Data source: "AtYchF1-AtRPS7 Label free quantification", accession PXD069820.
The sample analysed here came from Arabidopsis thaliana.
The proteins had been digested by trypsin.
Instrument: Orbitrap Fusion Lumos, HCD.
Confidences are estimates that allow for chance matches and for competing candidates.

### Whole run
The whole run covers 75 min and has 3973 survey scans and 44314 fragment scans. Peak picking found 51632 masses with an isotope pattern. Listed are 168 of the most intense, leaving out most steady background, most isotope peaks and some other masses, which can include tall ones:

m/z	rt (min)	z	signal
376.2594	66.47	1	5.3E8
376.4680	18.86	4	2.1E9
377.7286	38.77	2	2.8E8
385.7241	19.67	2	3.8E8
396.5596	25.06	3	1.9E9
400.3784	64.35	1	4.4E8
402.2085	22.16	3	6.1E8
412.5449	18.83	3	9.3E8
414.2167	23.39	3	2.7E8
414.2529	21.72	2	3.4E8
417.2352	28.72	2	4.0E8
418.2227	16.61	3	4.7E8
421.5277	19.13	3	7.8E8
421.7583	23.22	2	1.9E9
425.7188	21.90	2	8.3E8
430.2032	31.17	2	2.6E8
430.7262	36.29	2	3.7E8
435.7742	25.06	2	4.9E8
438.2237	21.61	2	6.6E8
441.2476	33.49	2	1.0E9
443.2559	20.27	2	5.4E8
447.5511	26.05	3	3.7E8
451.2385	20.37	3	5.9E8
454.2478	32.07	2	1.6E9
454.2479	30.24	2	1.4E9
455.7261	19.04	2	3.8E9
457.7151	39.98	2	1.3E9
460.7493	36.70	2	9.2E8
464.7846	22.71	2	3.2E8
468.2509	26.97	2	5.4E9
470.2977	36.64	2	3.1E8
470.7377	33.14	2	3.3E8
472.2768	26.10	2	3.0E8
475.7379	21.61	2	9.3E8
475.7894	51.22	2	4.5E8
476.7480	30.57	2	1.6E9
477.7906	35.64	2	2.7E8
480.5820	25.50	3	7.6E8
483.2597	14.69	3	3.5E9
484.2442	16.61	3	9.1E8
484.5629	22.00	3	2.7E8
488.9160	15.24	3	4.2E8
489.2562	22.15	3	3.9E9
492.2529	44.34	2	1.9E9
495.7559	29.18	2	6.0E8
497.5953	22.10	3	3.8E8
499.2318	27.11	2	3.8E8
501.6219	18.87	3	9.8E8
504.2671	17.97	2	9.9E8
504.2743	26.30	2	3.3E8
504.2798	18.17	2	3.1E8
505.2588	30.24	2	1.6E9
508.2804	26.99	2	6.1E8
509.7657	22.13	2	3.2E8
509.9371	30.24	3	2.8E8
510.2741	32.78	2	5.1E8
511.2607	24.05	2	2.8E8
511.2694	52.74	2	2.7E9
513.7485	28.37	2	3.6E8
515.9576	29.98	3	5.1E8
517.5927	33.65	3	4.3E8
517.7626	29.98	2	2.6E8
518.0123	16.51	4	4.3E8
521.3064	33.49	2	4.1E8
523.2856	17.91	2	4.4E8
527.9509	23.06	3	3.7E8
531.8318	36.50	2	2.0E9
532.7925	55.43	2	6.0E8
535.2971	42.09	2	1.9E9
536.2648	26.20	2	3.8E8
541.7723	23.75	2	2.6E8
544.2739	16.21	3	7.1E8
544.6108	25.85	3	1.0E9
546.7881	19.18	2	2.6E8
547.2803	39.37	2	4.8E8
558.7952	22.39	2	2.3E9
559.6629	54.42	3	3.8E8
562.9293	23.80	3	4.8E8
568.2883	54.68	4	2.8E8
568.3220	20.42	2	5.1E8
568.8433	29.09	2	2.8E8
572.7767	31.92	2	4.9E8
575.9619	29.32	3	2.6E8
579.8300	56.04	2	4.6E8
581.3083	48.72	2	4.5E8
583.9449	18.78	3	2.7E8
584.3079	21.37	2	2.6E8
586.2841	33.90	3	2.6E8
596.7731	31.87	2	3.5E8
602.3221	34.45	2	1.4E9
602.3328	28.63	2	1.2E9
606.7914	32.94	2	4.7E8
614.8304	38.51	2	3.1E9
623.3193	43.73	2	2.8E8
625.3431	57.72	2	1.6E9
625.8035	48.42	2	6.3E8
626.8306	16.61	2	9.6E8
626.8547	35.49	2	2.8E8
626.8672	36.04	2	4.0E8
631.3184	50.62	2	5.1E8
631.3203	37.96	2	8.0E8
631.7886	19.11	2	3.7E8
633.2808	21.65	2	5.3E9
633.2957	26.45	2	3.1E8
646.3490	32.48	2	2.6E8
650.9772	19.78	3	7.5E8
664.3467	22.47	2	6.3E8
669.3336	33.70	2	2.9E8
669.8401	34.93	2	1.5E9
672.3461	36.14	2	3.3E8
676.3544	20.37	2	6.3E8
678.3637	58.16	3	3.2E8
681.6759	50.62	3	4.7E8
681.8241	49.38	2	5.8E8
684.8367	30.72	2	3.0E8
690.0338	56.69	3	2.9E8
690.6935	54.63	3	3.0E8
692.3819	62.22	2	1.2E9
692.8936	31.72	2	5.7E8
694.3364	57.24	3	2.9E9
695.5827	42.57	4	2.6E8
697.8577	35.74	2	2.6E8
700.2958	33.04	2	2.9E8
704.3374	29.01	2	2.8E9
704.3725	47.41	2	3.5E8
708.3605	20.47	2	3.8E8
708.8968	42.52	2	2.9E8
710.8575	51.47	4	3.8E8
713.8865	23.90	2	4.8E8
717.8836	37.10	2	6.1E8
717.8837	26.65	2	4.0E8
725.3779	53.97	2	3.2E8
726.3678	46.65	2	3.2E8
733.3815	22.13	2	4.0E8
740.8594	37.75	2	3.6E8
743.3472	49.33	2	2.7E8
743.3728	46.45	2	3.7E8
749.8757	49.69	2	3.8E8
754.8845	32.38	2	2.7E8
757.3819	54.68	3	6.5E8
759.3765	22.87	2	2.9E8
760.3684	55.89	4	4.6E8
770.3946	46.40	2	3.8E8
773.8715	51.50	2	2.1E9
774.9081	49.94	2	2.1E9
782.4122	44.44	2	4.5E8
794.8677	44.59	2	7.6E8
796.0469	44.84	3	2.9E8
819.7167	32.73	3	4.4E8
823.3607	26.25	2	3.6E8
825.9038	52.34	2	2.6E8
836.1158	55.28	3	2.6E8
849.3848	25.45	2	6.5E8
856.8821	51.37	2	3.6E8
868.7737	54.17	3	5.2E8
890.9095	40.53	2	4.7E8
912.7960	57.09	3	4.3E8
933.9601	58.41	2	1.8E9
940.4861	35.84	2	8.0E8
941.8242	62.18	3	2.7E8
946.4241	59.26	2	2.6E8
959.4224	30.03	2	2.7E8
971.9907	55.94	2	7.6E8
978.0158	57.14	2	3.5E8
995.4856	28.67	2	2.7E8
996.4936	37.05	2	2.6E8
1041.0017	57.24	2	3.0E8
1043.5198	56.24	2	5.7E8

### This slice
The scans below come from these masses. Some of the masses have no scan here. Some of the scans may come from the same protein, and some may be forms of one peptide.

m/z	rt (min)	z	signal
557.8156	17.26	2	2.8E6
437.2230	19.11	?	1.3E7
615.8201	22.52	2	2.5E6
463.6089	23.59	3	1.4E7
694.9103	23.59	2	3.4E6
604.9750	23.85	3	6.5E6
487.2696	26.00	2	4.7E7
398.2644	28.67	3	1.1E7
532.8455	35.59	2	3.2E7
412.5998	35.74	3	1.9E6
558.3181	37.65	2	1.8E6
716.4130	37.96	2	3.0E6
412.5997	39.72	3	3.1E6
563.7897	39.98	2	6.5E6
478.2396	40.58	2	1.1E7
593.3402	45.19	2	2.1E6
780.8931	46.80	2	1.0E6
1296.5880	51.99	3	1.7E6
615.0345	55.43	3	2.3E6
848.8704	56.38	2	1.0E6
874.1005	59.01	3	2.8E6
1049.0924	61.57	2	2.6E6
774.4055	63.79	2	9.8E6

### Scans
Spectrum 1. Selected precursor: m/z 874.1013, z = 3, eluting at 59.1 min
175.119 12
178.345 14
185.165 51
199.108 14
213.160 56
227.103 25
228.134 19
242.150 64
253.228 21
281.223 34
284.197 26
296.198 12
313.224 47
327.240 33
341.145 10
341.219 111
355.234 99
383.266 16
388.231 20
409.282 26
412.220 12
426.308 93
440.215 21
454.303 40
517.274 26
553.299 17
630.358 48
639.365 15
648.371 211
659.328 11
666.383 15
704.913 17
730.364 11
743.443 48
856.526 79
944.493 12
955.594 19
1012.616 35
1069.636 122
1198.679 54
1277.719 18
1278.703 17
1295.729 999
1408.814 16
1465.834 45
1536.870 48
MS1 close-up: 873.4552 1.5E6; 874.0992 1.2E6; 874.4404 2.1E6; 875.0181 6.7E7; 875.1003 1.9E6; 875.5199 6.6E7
Possible identities:
1. TVSC(+57.02)ADMLTIAAQQSVTLAGGPSWR, 0.60
Explained peaks:
m/z 175.12: y(1) +R
m/z 659.33: y(6)
m/z 730.36: y(7) +A
m/z 944.49: y(9) +TL
Probable co-eluting peptide: LVAGLPEGGVLLLENVR/2 at m/z 875.02, with b(2) 213.16, b(3) 284.20, b(4) 341.22, y(3) 388.23, b(5) 454.30, y(4) 517.27, y(5) 630.36, y(6) 743.44, y(7) 856.53, y(8) 955.59, y(9) 1012.62, y(10) 1069.64, y(11) 1198.68, y(12) 1295.73, y(13) 1408.81, y(14) 1465.83, y(15) 1536.87

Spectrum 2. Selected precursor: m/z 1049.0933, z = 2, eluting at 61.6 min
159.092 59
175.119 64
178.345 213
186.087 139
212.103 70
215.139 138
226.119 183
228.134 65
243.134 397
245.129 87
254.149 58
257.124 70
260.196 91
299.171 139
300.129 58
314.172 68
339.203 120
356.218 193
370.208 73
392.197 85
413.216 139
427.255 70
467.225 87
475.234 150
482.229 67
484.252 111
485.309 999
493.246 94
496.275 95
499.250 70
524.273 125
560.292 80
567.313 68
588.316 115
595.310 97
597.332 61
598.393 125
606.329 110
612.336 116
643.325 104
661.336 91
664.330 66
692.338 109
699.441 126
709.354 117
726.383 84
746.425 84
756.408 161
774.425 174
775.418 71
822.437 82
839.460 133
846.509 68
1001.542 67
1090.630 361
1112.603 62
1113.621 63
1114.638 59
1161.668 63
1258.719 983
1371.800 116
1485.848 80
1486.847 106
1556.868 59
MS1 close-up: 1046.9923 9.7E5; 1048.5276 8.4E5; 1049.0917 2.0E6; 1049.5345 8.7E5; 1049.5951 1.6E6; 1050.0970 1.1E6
Possible identities:
1. LELANANLPAPFFTLPQLK, 0.99
Explained peaks:
m/z 260.20: y(2) +LK
m/z 485.31: y(4) +PQ
m/z 598.39: y(5) +L
m/z 699.44: y(6) +T
m/z 846.51: y(7) +F
m/z 1090.63: y(9) +PF
m/z 1161.67: y(10) +A
m/z 1258.72: y(11) +P
m/z 1371.80: y(12) +L
m/z 1485.85: y(13) +N
m/z 243.13: b(2) +LE
m/z 356.22: b(3) +L
m/z 427.26: b(4) +A
m/z 612.34: b(6) +NA
m/z 726.38: b(7) +N
m/z 839.46: b(8) +L
m/z 524.27: b(5)-NH3
m/z 595.31: b(6)-NH3
m/z 709.35: b(7)-NH3
m/z 822.44: b(8)-NH3
m/z 215.14: a(2)
m/z 186.09: int(AN)
m/z 226.12: int(PQ)
m/z 228.13: int(NL)
m/z 245.13: int(PF)
m/z 257.12: int(ANA)
m/z 299.17: int(LAN)
m/z 300.13: int(NAN)
m/z 314.17: int(ELA)
m/z 339.20: int(LPQ)
m/z 370.21: int(LANA)
m/z 392.20: int(PFF)
m/z 413.22: int(NANL)
m/z 493.25: int(PFFT)
m/z 606.33: int(PFFTL)
m/z 661.34: int(PAPFFT)
m/z 1486.85: y(13) iso1

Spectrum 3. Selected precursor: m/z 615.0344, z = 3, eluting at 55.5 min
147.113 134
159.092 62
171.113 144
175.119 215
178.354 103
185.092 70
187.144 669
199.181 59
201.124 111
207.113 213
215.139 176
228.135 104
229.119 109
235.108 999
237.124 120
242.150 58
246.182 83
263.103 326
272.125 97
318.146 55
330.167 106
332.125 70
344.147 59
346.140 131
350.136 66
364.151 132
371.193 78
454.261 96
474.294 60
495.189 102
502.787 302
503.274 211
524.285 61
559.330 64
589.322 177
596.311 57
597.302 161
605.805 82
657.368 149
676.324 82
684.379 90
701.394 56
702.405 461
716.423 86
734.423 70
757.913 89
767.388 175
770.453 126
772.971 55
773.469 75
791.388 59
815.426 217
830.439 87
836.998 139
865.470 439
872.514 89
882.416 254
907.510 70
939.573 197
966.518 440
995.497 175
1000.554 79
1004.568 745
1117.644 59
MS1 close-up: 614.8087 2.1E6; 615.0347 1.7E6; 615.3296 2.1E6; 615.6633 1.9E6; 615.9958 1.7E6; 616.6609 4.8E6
Possible identities:
1. VAGALLIEHPLILPC(+57.02)VK, 0.90
Explained peaks:
m/z 147.11: y(1) +K
m/z 246.18: y(2) +V
m/z 939.57: y(8)
m/z 716.42: y(12)^2+
m/z 772.97: y(13)^2+ +L
m/z 837.00: y(15)^2+ +GA
m/z 872.51: y(16)^2+ +A
m/z 171.11: b(2) +VA
m/z 228.14: b(3) +G
m/z 773.47: y(13)^2+ iso1

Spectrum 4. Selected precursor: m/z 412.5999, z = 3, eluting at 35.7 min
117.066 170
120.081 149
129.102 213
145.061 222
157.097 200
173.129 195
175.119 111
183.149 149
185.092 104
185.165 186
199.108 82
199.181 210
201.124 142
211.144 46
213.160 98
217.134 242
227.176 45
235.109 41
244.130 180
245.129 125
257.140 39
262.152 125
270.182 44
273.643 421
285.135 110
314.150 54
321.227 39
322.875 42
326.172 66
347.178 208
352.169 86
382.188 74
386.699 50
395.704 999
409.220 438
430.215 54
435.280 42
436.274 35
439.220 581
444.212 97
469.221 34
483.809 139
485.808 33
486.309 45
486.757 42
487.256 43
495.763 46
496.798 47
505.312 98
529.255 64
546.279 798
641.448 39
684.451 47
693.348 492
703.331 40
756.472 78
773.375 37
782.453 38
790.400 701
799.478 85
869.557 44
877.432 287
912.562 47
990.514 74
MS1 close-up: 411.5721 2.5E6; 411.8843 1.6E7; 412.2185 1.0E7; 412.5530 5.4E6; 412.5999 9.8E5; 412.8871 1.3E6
Possible identities:
1. (+43.01)-LLPLDLRPKK, 0.30
Explained peaks:
m/z 641.45: y(5)
m/z 321.23: y(5)^2+
m/z 756.47: y(6) +D
m/z 869.56: y(7) +L
m/z 435.28: y(7)^2+
m/z 483.81: y(8)^2+ +P
m/z 322.88: y(8)^3+
m/z 157.10: b(1) +(+43.01)-L
m/z 270.18: b(2) +L
m/z 129.10: a(1)

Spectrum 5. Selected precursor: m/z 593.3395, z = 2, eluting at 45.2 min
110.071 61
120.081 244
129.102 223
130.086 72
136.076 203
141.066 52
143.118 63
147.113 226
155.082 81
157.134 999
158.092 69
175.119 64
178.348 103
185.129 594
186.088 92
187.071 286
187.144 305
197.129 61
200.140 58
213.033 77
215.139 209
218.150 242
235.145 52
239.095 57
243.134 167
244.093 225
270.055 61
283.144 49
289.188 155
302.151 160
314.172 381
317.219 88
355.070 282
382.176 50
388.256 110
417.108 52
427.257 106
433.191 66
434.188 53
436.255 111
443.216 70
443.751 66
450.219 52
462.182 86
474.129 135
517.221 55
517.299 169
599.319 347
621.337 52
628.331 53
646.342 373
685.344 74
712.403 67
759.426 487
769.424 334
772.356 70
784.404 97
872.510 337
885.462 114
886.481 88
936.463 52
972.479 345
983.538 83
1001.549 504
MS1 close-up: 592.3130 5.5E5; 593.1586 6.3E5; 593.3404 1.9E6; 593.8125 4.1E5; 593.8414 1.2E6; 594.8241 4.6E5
Possible identities:
1. AIELLEEAVAK, 0.99
Explained peaks:
m/z 147.11: y(1) +K
m/z 218.15: y(2) +A
m/z 317.22: y(3) +V
m/z 388.26: y(4) +A
m/z 517.30: y(5) +E
m/z 646.34: y(6) +E
m/z 759.43: y(7) +L
m/z 872.51: y(8) +L
m/z 1001.55: y(9) +E
m/z 185.13: b(2) +AI
m/z 314.17: b(3) +E
m/z 427.26: b(4) +L
m/z 129.10: y(1)-H2O
m/z 130.09: y(1)-NH3
m/z 200.14: y(2)-H2O
m/z 628.33: y(6)-H2O
m/z 983.54: y(9)-H2O
m/z 157.13: a(2)
m/z 215.14: int(IE-CO)
m/z 243.13: int(IE)
m/z 443.22: int(LEEA)

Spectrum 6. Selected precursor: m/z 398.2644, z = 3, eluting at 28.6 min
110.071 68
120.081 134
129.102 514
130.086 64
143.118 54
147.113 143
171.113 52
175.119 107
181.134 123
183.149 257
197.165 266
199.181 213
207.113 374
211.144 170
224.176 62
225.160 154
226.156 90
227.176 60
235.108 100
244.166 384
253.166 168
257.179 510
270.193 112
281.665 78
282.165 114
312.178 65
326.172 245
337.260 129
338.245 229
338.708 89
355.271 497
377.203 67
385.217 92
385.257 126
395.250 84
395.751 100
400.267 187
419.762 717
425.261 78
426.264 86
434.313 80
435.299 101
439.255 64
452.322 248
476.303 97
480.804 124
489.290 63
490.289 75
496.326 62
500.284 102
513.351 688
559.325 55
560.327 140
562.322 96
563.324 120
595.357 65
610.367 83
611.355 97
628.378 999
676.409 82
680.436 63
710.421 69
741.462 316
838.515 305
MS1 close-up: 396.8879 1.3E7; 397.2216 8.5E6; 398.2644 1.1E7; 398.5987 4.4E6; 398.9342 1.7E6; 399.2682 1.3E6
Possible identities:
1. KLLPLDLRPK, 0.99
Explained peaks:
m/z 147.11: y(1) +K
m/z 244.17: y(2) +P
m/z 400.27: y(3) +R
m/z 513.35: y(4) +L
m/z 257.18: y(4)^2+
m/z 628.38: y(5) +D
m/z 741.46: y(6) +L
m/z 838.52: y(7) +P
m/z 419.76: y(7)^2+
m/z 476.30: y(8)^2+ +L
m/z 355.27: b(3) +KLL
m/z 452.32: b(4) +P
m/z 680.44: b(6) +LD
m/z 129.10: y(1)-H2O
m/z 130.09: y(1)-NH3
m/z 226.16: y(2)-H2O
m/z 496.33: y(4)-NH3
m/z 610.37: y(5)-H2O
m/z 611.36: y(5)-NH3
m/z 224.18: b(2)-H2O
m/z 225.16: b(2)-NH3
m/z 337.26: b(3)-H2O
m/z 338.25: b(3)-NH3
m/z 434.31: b(4)-H2O
m/z 435.30: b(4)-NH3
m/z 183.15: int(LP-CO)
m/z 199.18: int(LL-CO)
m/z 211.14: int(LP)
m/z 227.18: int(LL)
m/z 270.19: int(LR)
m/z 326.17: int(PLD)
m/z 385.22: int(DLR)
m/z 439.26: int(LPLD)
m/z 595.36: int(PLDLR)

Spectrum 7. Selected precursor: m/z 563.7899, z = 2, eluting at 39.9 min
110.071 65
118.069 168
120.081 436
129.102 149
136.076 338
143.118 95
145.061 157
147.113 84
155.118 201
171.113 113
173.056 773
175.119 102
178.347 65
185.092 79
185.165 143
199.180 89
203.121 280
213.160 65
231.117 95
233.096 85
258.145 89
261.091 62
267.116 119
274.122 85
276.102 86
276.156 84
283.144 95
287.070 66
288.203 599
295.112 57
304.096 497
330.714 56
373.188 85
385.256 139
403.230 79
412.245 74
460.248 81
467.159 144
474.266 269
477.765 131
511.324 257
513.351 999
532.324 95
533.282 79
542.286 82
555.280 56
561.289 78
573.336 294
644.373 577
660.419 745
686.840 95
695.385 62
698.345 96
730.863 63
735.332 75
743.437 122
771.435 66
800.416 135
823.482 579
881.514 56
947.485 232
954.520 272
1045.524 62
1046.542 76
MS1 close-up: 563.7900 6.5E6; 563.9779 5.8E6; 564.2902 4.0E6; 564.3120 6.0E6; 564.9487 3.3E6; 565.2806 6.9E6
Possible identities:
1. (+43.01)-EMYFPIRK, 0.90
Explained peaks:
m/z 147.11: y(1) +K
m/z 513.35: y(4) +PIR
m/z 660.42: y(5) +F
m/z 330.71: y(5)^2+
m/z 823.48: y(6) +Y
m/z 412.25: y(6)^2+
m/z 954.52: y(7) +M
m/z 477.77: y(7)^2+
m/z 173.06: b(1) +(+43.01)-E
m/z 304.10: b(2) +M
m/z 467.16: b(3) +Y
m/z 129.10: y(1)-H2O
m/z 145.06: a(1)
m/z 276.10: a(2)
m/z 555.28: precursor-NH3^2+
m/z 267.12: int(MY-CO)
m/z 295.11: int(MY)
m/z 120.08: immonium F
m/z 136.08: immonium Y

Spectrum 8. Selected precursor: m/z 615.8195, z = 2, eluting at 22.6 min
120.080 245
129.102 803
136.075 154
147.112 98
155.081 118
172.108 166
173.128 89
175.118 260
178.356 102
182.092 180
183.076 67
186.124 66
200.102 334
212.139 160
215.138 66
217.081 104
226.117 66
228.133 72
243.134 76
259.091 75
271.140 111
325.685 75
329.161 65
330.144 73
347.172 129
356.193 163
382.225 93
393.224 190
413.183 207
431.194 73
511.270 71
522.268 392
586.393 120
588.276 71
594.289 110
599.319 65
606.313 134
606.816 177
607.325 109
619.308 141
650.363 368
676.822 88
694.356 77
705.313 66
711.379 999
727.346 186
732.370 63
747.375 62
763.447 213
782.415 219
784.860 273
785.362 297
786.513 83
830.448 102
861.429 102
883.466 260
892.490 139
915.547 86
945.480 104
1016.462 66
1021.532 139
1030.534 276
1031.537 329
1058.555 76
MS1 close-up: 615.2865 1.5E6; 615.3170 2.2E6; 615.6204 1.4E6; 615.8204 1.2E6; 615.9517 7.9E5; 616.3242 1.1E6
Possible identities:
1. QAFTAPPENVR with an M+1 precursor, 0.90
Explained peaks:
m/z 175.12: y(1) +R
m/z 711.38: y(6)
m/z 356.19: y(6)^2+
m/z 782.42: y(7) +A
m/z 883.47: y(8) +T
m/z 1030.53: y(9) +F
m/z 200.10: b(2) +QA
m/z 347.17: b(3) +F
m/z 694.36: y(6)-NH3
m/z 182.09: b(2)-H2O
m/z 183.08: b(2)-NH3
m/z 329.16: b(3)-H2O
m/z 330.14: b(3)-NH3
m/z 431.19: b(4)-NH3
m/z 172.11: a(2)
m/z 606.31: precursor-H2O^2+
m/z 120.08: immonium F
m/z 606.82: precursor-H2O^2+ iso1
m/z 1031.54: y(9) iso1

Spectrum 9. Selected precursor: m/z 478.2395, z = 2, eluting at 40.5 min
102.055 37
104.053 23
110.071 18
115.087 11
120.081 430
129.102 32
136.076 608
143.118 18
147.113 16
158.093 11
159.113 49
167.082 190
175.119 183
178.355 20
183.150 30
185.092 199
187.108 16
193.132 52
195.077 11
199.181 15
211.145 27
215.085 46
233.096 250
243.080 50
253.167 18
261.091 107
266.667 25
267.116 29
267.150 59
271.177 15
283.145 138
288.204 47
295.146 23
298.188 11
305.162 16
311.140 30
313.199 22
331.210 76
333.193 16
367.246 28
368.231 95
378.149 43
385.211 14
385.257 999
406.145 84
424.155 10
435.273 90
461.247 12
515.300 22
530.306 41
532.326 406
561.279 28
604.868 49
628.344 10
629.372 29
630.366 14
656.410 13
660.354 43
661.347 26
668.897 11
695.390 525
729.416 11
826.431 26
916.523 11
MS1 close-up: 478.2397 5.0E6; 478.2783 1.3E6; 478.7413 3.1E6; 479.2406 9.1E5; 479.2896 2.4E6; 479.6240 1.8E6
Possible identities:
1. EMYFPIR, 0.99
Explained peaks:
m/z 175.12: y(1) +R
m/z 288.20: y(2) +I
m/z 385.26: y(3) +P
m/z 532.33: y(4) +F
m/z 266.67: y(4)^2+
m/z 695.39: y(5) +Y
m/z 826.43: y(6) +M
m/z 261.09: b(2) +EM
m/z 424.16: b(3) +Y
m/z 158.09: y(1)-NH3
m/z 271.18: y(2)-NH3
m/z 367.25: y(3)-H2O
m/z 368.23: y(3)-NH3
m/z 515.30: y(4)-NH3
m/z 243.08: b(2)-H2O
m/z 406.15: b(3)-H2O
m/z 102.06: a(1)
m/z 233.10: a(2)
m/z 183.15: int(PI-CO)
m/z 211.15: int(PI)
m/z 283.15: int(YF-CO)
m/z 311.14: int(YF)
m/z 104.05: immonium M
m/z 120.08: immonium F
m/z 136.08: immonium Y

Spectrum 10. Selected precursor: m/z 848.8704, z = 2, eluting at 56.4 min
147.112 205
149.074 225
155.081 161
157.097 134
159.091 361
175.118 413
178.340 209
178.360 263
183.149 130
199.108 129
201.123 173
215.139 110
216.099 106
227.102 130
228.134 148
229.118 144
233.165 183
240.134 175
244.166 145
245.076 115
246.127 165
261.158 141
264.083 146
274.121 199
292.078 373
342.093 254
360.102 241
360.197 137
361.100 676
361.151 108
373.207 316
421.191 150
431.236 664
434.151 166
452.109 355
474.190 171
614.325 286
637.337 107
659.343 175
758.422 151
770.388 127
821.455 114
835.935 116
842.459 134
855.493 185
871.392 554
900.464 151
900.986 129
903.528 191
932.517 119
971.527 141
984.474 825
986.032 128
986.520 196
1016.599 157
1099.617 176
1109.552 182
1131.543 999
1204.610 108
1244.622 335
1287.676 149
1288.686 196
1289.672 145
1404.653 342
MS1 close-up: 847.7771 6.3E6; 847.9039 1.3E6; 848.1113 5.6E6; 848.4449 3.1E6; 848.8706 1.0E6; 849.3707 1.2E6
Possible identities: none found

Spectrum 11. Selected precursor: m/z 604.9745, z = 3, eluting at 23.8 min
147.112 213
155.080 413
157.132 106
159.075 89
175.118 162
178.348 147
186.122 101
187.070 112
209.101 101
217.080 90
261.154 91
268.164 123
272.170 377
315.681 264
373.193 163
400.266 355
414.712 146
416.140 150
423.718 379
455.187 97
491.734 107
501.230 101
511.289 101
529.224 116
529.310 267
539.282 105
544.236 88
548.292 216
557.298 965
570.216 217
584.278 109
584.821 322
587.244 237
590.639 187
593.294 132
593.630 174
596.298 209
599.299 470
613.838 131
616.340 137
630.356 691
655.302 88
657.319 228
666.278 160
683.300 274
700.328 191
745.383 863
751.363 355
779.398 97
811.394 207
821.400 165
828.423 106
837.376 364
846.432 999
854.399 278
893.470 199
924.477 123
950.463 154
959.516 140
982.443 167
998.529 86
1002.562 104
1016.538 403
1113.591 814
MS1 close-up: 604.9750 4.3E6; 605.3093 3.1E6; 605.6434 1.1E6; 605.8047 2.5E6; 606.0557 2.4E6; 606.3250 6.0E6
Possible identities: unknown

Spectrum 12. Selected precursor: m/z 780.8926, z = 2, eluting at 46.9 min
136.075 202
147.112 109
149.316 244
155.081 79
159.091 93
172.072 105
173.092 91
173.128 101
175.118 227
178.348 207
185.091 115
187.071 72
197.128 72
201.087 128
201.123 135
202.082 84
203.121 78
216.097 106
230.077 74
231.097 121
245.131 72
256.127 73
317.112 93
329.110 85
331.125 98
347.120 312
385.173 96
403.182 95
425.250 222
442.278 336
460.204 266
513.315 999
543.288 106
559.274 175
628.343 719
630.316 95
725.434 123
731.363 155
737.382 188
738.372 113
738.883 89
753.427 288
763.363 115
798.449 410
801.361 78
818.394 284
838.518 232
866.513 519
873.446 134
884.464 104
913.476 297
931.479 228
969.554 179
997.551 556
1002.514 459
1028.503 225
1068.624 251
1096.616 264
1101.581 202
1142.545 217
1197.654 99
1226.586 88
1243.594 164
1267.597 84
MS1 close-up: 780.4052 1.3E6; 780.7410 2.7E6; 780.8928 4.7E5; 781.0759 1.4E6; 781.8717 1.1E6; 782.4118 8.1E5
Possible identities:
1. (+43.01)-TSDLVALSGGHTFGR, 0.85
Explained peaks:
m/z 175.12: y(1) +R
m/z 731.36: y(7)
m/z 818.39: y(8) +S
m/z 931.48: y(9) +L
m/z 1002.51: y(10) +A
m/z 1101.58: y(11) +V
m/z 347.12: b(3) +(+43.01)-TSD
m/z 460.20: b(4) +L
m/z 559.27: b(5) +V
m/z 630.32: b(6) +A
m/z 801.36: y(8)-NH3
m/z 913.48: y(9)-H2O
m/z 1197.65: y(12)-NH3
m/z 329.11: b(3)-H2O
m/z 202.08: int(SGG)

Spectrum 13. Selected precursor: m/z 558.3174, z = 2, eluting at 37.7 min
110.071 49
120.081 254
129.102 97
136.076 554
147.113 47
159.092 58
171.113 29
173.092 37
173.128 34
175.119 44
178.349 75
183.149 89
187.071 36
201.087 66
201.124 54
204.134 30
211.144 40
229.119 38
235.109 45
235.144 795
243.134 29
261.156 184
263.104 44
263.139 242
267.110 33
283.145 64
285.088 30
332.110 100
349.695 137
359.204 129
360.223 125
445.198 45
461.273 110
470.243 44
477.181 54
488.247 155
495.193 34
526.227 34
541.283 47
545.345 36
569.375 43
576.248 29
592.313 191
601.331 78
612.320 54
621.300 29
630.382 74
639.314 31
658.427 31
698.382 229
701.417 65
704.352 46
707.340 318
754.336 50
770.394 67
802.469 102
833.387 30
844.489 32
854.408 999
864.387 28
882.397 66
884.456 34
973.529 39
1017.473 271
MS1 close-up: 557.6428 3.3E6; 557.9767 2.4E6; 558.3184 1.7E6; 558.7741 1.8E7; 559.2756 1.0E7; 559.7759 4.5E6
Possible identities:
1. EAITAAVAELK, 0.90
Explained peaks:
m/z 147.11: y(1) +K
m/z 630.38: y(6)
m/z 701.42: y(7) +A
m/z 802.47: y(8) +T
m/z 201.09: b(2) +EA
m/z 129.10: y(1)-H2O
m/z 173.09: a(2)
Probable co-eluting peptide: VYFDMTVGGK/2 at m/z 558.77, with y(2) 204.13, y(3) 261.16, b(2) 263.14, y(4) 360.22, y(5) 461.27, y(6) 592.31, y(7) 707.34, y(8) 854.41, y(9) 1017.47

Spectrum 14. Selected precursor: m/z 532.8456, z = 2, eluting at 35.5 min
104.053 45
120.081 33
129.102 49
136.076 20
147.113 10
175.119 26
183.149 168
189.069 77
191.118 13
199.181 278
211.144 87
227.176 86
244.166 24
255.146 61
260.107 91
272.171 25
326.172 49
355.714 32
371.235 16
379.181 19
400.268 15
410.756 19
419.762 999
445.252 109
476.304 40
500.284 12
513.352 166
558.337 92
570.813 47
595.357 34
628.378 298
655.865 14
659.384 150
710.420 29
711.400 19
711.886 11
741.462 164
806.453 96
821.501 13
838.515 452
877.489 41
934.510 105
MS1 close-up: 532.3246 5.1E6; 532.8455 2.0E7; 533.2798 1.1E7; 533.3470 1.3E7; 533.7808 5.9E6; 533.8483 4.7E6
Relative to scan 6, this peptide measures about 128.09 Da lighter. Shared peaks include that scan's y(2), y(3), y(4), y(5), y(6), y(7), y(7)^2+ and y(8)^2+. Shifted by that mass: that scan's b(3) to 227.18 (b(2) here).
Possible identities:
1. LLPLDLRPK, 0.99
Explained peaks:
m/z 147.11: y(1) +K
m/z 244.17: y(2) +P
m/z 400.27: y(3) +R
m/z 513.35: y(4) +L
m/z 628.38: y(5) +D
m/z 741.46: y(6) +L
m/z 371.24: y(6)^2+
m/z 838.52: y(7) +P
m/z 419.76: y(7)^2+
m/z 476.30: y(8)^2+ +L
m/z 227.18: b(2) +LL
m/z 129.10: y(1)-H2O
m/z 410.76: y(7)-H2O^2+
m/z 199.18: a(2)
m/z 183.15: int(LP-CO)
m/z 211.14: int(LP)
m/z 326.17: int(PLD)
m/z 595.36: int(PLDLR)
Probable co-eluting peptide: MGAFTLGVNR/2 at m/z 533.28, with y(1) 175.12, b(2) 189.07, b(3) 260.11, y(4) 445.25, y(5) 558.34, y(6) 659.38, y(7) 806.45, y(8) 877.49, y(9) 934.51

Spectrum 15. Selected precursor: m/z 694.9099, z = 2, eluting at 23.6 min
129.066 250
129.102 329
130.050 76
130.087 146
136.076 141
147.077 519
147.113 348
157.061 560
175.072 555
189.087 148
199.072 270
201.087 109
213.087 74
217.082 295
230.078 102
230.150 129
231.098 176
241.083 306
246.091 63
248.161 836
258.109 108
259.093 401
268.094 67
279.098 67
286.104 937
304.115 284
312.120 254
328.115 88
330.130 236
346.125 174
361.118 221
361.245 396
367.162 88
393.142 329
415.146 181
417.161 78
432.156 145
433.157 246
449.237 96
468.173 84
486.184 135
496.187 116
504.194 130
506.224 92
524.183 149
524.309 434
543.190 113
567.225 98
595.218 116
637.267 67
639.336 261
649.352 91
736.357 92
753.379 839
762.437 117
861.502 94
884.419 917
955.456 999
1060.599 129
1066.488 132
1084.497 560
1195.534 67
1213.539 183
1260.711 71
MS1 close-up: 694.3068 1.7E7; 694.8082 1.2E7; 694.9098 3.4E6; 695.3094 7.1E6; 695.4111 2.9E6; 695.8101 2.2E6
Possible identities:
1. KSIAQVLTVSSQK, 0.90
Explained peaks:
m/z 147.11: y(1) +K
m/z 449.24: y(4) +SSQ
m/z 649.35: y(6) +TV
m/z 762.44: y(7) +L
m/z 861.50: y(8) +V
m/z 1060.60: y(10) +AQ
m/z 1260.71: y(12) +SI
m/z 129.10: y(1)-H2O
m/z 130.09: y(1)-NH3
Probable co-eluting peptide: SSEEAMNDYITK/2 at m/z 694.31, with b(2) 175.07, y(2) 248.16, b(3) 304.12, y(3) 361.25, b(4) 433.16, b(5) 504.19, y(4) 524.31, y(5) 639.34, y(6) 753.38, y(7) 884.42, y(8) 955.46, y(9) 1084.50, y(10) 1213.54

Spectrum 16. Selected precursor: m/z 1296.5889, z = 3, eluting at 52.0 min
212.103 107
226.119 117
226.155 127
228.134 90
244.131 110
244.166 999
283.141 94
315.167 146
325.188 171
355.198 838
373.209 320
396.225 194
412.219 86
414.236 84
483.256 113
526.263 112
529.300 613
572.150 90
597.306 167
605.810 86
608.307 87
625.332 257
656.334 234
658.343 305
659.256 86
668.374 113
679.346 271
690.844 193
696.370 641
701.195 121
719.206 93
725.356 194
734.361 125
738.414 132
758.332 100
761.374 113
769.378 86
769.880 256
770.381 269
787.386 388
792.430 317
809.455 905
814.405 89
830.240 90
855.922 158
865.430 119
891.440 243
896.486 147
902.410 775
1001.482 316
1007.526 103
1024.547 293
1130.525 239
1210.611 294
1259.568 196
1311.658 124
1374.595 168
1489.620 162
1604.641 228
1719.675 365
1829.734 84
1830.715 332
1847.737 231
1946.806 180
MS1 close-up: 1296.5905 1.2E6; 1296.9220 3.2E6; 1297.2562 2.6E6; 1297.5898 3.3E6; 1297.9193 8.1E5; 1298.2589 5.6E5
Possible identities:
1. APNLSNVISQGETSSAATAAAVQDDDDEEVDEEGVEPK, 0.99
Explained peaks:
m/z 244.17: y(2) +PK
m/z 373.21: y(3) +E
m/z 529.30: y(5) +GV
m/z 658.34: y(6) +E
m/z 787.39: y(7) +E
m/z 902.41: y(8) +D
m/z 1001.48: y(9) +V
m/z 1130.53: y(10) +E
m/z 1259.57: y(11) +E
m/z 1374.60: y(12) +D
m/z 1489.62: y(13) +D
m/z 1604.64: y(14) +D
m/z 1719.68: y(15) +D
m/z 1847.74: y(16) +Q
m/z 1946.81: y(17) +V
m/z 283.14: b(3) +APN
m/z 396.23: b(4) +L
m/z 483.26: b(5) +S
m/z 597.31: b(6) +N
m/z 696.37: b(7) +V
m/z 809.46: b(8) +I
m/z 896.49: b(9) +S
m/z 1024.55: b(10) +Q
m/z 1210.61: b(12) +GE
m/z 1311.66: b(13) +T
m/z 226.16: y(2)-H2O
m/z 355.20: y(3)-H2O
m/z 769.38: y(7)-H2O
m/z 1829.73: y(16)-H2O
m/z 1830.72: y(16)-NH3
m/z 679.35: b(7)-NH3
m/z 792.43: b(8)-NH3
m/z 1007.53: b(10)-NH3
m/z 668.37: a(7)
m/z 212.10: int(PN)
m/z 226.12: int(AAT-H2O)
m/z 228.13: int(NL)
m/z 244.13: int(AAT)
m/z 315.17: int(NLS)
m/z 325.19: int(PNL)
m/z 412.22: int(PNLS)
m/z 414.24: int(LSNV)
m/z 526.26: int(PNLSN)
m/z 625.33: int(PNLSNV)

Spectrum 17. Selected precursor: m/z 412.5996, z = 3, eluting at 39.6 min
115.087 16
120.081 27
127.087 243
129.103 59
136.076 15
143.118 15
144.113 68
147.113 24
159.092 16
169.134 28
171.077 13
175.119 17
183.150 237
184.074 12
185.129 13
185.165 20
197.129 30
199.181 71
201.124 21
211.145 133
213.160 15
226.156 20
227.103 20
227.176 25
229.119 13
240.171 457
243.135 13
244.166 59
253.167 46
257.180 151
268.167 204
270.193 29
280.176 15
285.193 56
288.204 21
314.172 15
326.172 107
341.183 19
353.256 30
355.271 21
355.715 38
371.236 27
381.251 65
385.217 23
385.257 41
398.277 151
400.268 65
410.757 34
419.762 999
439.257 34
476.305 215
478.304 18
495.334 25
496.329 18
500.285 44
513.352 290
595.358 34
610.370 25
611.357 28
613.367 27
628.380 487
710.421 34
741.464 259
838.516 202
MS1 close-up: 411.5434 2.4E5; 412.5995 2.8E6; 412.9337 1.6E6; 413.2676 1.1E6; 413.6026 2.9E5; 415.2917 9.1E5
Possible identities:
1. (+43.01)-KLLPLDLRPK, 0.50
2. K(+43.01)LLPLDLRPK, 0.35
The peaks do not settle the modification site.
Explained peaks for the first candidate:
m/z 147.11: y(1) +K
m/z 244.17: y(2) +P
m/z 400.27: y(3) +R
m/z 513.35: y(4) +L
m/z 257.18: y(4)^2+
m/z 628.38: y(5) +D
m/z 741.46: y(6) +L
m/z 371.24: y(6)^2+
m/z 838.52: y(7) +P
m/z 419.76: y(7)^2+
m/z 280.18: y(7)^3+
m/z 476.31: y(8)^2+ +L
m/z 285.19: b(2) +(+43.01)-KL
m/z 398.28: b(3) +L
m/z 495.33: b(4) +P
m/z 129.10: y(1)-H2O
m/z 226.16: y(2)-H2O
m/z 496.33: y(4)-NH3
m/z 610.37: y(5)-H2O
m/z 611.36: y(5)-NH3
m/z 410.76: y(7)-H2O^2+
m/z 268.17: b(2)-NH3
m/z 381.25: b(3)-NH3
m/z 478.30: b(4)-NH3
m/z 144.11: a(1)
m/z 183.15: int(LP-CO)
m/z 199.18: int(LL-CO)
m/z 201.12: int(LD-CO)
m/z 211.15: int(LP)
m/z 227.18: int(LL)
m/z 229.12: int(LD)
m/z 270.19: int(LR)
m/z 326.17: int(PLD)
m/z 439.26: int(LPLD)
m/z 595.36: int(PLDLR)

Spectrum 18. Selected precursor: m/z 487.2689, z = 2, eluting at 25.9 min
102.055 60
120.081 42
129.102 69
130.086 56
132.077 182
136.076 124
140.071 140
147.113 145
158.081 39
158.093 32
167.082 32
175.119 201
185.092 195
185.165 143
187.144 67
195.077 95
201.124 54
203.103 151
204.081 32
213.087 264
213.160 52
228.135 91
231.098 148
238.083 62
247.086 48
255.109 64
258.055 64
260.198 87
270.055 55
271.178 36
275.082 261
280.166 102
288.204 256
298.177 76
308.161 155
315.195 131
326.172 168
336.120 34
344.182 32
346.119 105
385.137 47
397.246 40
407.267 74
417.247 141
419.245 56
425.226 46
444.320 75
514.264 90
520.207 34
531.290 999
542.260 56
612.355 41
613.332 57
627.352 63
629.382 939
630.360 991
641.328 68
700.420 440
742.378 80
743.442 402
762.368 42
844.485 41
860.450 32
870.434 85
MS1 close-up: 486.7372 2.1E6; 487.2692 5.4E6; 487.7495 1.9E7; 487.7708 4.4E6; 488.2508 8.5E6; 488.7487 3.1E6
Possible identities:
1. ETIVNELR, 0.99
Explained peaks:
m/z 175.12: y(1) +R
m/z 288.20: y(2) +L
m/z 417.25: y(3) +E
m/z 531.29: y(4) +N
m/z 630.36: y(5) +V
m/z 743.44: y(6) +I
m/z 844.49: y(7) +T
m/z 231.10: b(2) +ET
m/z 344.18: b(3) +I
m/z 158.09: y(1)-NH3
m/z 271.18: y(2)-NH3
m/z 514.26: y(4)-NH3
m/z 613.33: y(5)-NH3
m/z 213.09: b(2)-H2O
m/z 326.17: b(3)-H2O
m/z 102.06: a(1)
m/z 203.10: a(2)
m/z 185.17: int(IV-CO)
m/z 213.16: int(IV)
Probable co-eluting peptide: NC(+57.02)APIMLR/2 at m/z 487.75, with b(2) 275.08, b(3) 346.12, y(3) 419.25, y(5) 629.38, y(6) 700.42, y(7) 860.45

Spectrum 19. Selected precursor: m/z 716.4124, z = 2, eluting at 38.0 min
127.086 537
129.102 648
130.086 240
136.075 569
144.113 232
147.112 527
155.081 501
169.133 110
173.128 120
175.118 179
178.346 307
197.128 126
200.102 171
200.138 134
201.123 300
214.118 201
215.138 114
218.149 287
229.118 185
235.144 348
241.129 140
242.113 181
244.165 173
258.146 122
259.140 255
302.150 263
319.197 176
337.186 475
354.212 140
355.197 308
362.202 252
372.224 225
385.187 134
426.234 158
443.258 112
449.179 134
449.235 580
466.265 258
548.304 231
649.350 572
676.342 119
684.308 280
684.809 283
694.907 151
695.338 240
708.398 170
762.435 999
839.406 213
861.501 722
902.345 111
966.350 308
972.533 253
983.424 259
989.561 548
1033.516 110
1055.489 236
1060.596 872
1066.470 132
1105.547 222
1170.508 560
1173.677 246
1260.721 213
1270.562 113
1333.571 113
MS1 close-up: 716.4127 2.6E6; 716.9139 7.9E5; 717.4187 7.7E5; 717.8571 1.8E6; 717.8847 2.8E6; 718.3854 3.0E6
Compared with scan 15, this peptide measures about 43.01 Da heavier. The peaks in common include scan 15's y(1), y(4), y(6), y(7), y(8), y(10) and y(12).
Possible identities:
1. K(+43.01)SIAQVLTVSSQK, 0.65
2. (+43.01)-KSIAQVLTVSSQK, 0.25
The peaks do not settle the modification site.
Explained peaks for the first candidate:
m/z 147.11: y(1) +K
m/z 362.20: y(3) +SQ
m/z 449.24: y(4) +S
m/z 548.30: y(5) +V
m/z 649.35: y(6) +T
m/z 762.44: y(7) +L
m/z 861.50: y(8) +V
m/z 989.56: y(9) +Q
m/z 1060.60: y(10) +A
m/z 1173.68: y(11) +I
m/z 1260.72: y(12) +S
m/z 259.14: b(2) +K(+43.01)S
m/z 372.22: b(3) +I
m/z 443.26: b(4) +A
m/z 129.10: y(1)-H2O
m/z 130.09: y(1)-NH3
m/z 258.15: y(2)-NH3
m/z 972.53: y(9)-NH3
m/z 241.13: b(2)-H2O
m/z 242.11: b(2)-NH3
m/z 354.21: b(3)-H2O
m/z 355.20: b(3)-NH3
m/z 426.23: b(4)-NH3
m/z 144.11: a(1)
m/z 173.13: int(SI-CO)
m/z 197.13: int(LT-H2O)
m/z 200.10: int(AQ)
m/z 201.12: int(SI)
m/z 215.14: int(LT)

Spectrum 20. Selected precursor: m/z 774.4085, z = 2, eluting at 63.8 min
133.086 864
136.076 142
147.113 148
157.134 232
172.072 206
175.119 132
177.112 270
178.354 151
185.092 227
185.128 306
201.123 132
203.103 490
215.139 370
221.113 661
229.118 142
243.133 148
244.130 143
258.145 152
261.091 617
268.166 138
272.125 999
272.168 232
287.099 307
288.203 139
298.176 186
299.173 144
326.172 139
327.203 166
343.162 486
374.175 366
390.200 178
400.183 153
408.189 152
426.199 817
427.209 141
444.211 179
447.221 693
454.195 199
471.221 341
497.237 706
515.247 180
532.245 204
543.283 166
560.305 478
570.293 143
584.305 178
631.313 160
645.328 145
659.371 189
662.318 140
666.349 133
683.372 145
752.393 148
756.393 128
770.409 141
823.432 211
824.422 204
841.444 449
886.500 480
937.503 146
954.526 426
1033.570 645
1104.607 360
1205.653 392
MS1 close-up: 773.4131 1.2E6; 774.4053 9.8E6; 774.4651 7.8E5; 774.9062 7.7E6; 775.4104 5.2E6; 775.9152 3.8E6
Possible identities:
1. LANGDIVSAIMELTT, 0.90
Explained peaks:
m/z 221.11: y(2) +TT
m/z 185.13: b(2) +LA
m/z 299.17: b(3) +N
m/z 471.22: b(5) +GD
m/z 584.31: b(6) +I
m/z 683.37: b(7) +V
m/z 770.41: b(8) +S
m/z 841.44: b(9) +A
m/z 954.53: b(10) +I
m/z 203.10: y(2)-H2O
m/z 454.20: b(5)-NH3
m/z 666.35: b(7)-NH3
m/z 752.39: b(8)-H2O
m/z 823.43: b(9)-H2O
m/z 824.42: b(9)-NH3
m/z 937.50: b(10)-NH3
m/z 157.13: a(2)
m/z 258.15: int(VSA)
m/z 287.10: int(NGD)
m/z 374.18: int(IME)
m/z 400.18: int(NGDI)

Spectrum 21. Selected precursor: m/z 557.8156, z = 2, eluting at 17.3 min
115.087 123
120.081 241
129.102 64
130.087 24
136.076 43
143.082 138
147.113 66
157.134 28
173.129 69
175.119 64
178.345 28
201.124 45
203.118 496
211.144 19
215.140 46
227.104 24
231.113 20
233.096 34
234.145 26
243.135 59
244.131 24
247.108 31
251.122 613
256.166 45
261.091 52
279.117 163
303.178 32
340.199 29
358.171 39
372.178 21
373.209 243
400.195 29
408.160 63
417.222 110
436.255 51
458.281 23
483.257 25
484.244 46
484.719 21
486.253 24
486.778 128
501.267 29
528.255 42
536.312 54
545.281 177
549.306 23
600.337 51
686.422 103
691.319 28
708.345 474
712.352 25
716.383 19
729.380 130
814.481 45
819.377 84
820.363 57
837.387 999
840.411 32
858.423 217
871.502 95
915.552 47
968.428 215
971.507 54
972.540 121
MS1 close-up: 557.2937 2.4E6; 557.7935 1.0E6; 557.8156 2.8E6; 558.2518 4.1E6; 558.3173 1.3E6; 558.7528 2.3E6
Possible identities:
1. (+43.01)-VTGGAPNKLSK, 0.85
Explained peaks:
m/z 147.11: y(1) +K
m/z 234.15: y(2) +S
m/z 686.42: y(6)
m/z 814.48: y(8) +GA
m/z 871.50: y(9) +G
m/z 436.26: y(9)^2+
m/z 972.54: y(10) +T
m/z 486.78: y(10)^2+
m/z 143.08: b(1) +(+43.01)-V
m/z 244.13: b(2) +T
m/z 358.17: b(4) +GG
m/z 129.10: y(1)-H2O
m/z 130.09: y(1)-NH3
m/z 115.09: a(1)
m/z 549.31: precursor-NH3^2+

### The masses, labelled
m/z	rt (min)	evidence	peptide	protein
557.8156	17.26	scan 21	(+43.01)-VTGGAPNKLSK	RPL35A (or a close relative)
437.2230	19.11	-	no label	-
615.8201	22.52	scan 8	QAFTAPPENVR with an M+1 precursor	TIF3C1
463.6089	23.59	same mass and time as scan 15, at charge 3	KSIAQVLTVSSQK	RPL35A (or a close relative)
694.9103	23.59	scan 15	KSIAQVLTVSSQK	RPL35A (or a close relative)
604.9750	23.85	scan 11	no label	-
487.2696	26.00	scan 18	ETIVNELR	PER34
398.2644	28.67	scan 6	KLLPLDLRPK	RPL35A (or a close relative)
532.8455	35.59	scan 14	LLPLDLRPK	RPL35A (or a close relative)
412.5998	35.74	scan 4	(+43.01)-LLPLDLRPKK (only a guess)	RPL35A (or a close relative), if the peptide is right
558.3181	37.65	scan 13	EAITAAVAELK	SYNC1
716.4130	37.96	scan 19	K(+43.01)SIAQVLTVSSQK (site uncertain)	RPL35A (or a close relative)
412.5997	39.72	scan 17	(+43.01)-KLLPLDLRPK (site uncertain)	RPL35A (or a close relative)
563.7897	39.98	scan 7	(+43.01)-EMYFPIRK	RPL35A (or a close relative)
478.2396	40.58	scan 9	EMYFPIR	RPL35A (or a close relative)
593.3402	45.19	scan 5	AIELLEEAVAK	SYNC1
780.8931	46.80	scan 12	(+43.01)-TSDLVALSGGHTFGR	PER22
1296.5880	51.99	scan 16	APNLSNVISQGETSSAATAAAVQDDDDEEVDEEGVEPK	At5g13850
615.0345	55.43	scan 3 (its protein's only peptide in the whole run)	VAGALLIEHPLILPC(+57.02)VK	Maf-like protein (A0A178UED0) (rests on one peptide)
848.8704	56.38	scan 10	no label	-
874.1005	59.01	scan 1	TVSC(+57.02)ADMLTIAAQQSVTLAGGPSWR (uncertain)	PER34, if the peptide is right
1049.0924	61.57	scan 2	LELANANLPAPFFTLPQLK	PER34
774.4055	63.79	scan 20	LANGDIVSAIMELTT	At5g13850

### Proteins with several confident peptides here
- Scans 2 and 18: 2 peptides of Peroxidase 34 (PER34, Q9SMU8). These scans cover residues 50-57 and 161-179 of its 353 residues. Scan 1 may belong here too.
- Scans 5 and 13: 2 peptides of Asparagine--tRNA ligase, cytoplasmic 1 (SYNC1, Q9SW96). These scans cover residues 262-272 and 419-429 of its 572 residues.
- Scans 6, 7, 9, 14, 15, 17, 19 and 21: 6 peptides of Large ribosomal subunit protein uL29z (RPL35A, Q9SF53). These scans cover residues 36-46, 52-64, 77-86 and 111-118 of its 123 residues. Each could also come from a close relative. Scan 4 may belong here too.
- Scans 16 and 20: 2 peptides of Nascent polypeptide-associated complex subunit alpha-like protein 3 (At5g13850, Q6ICZ8). These scans cover residues 131-168 and 190-204 of its 204 residues.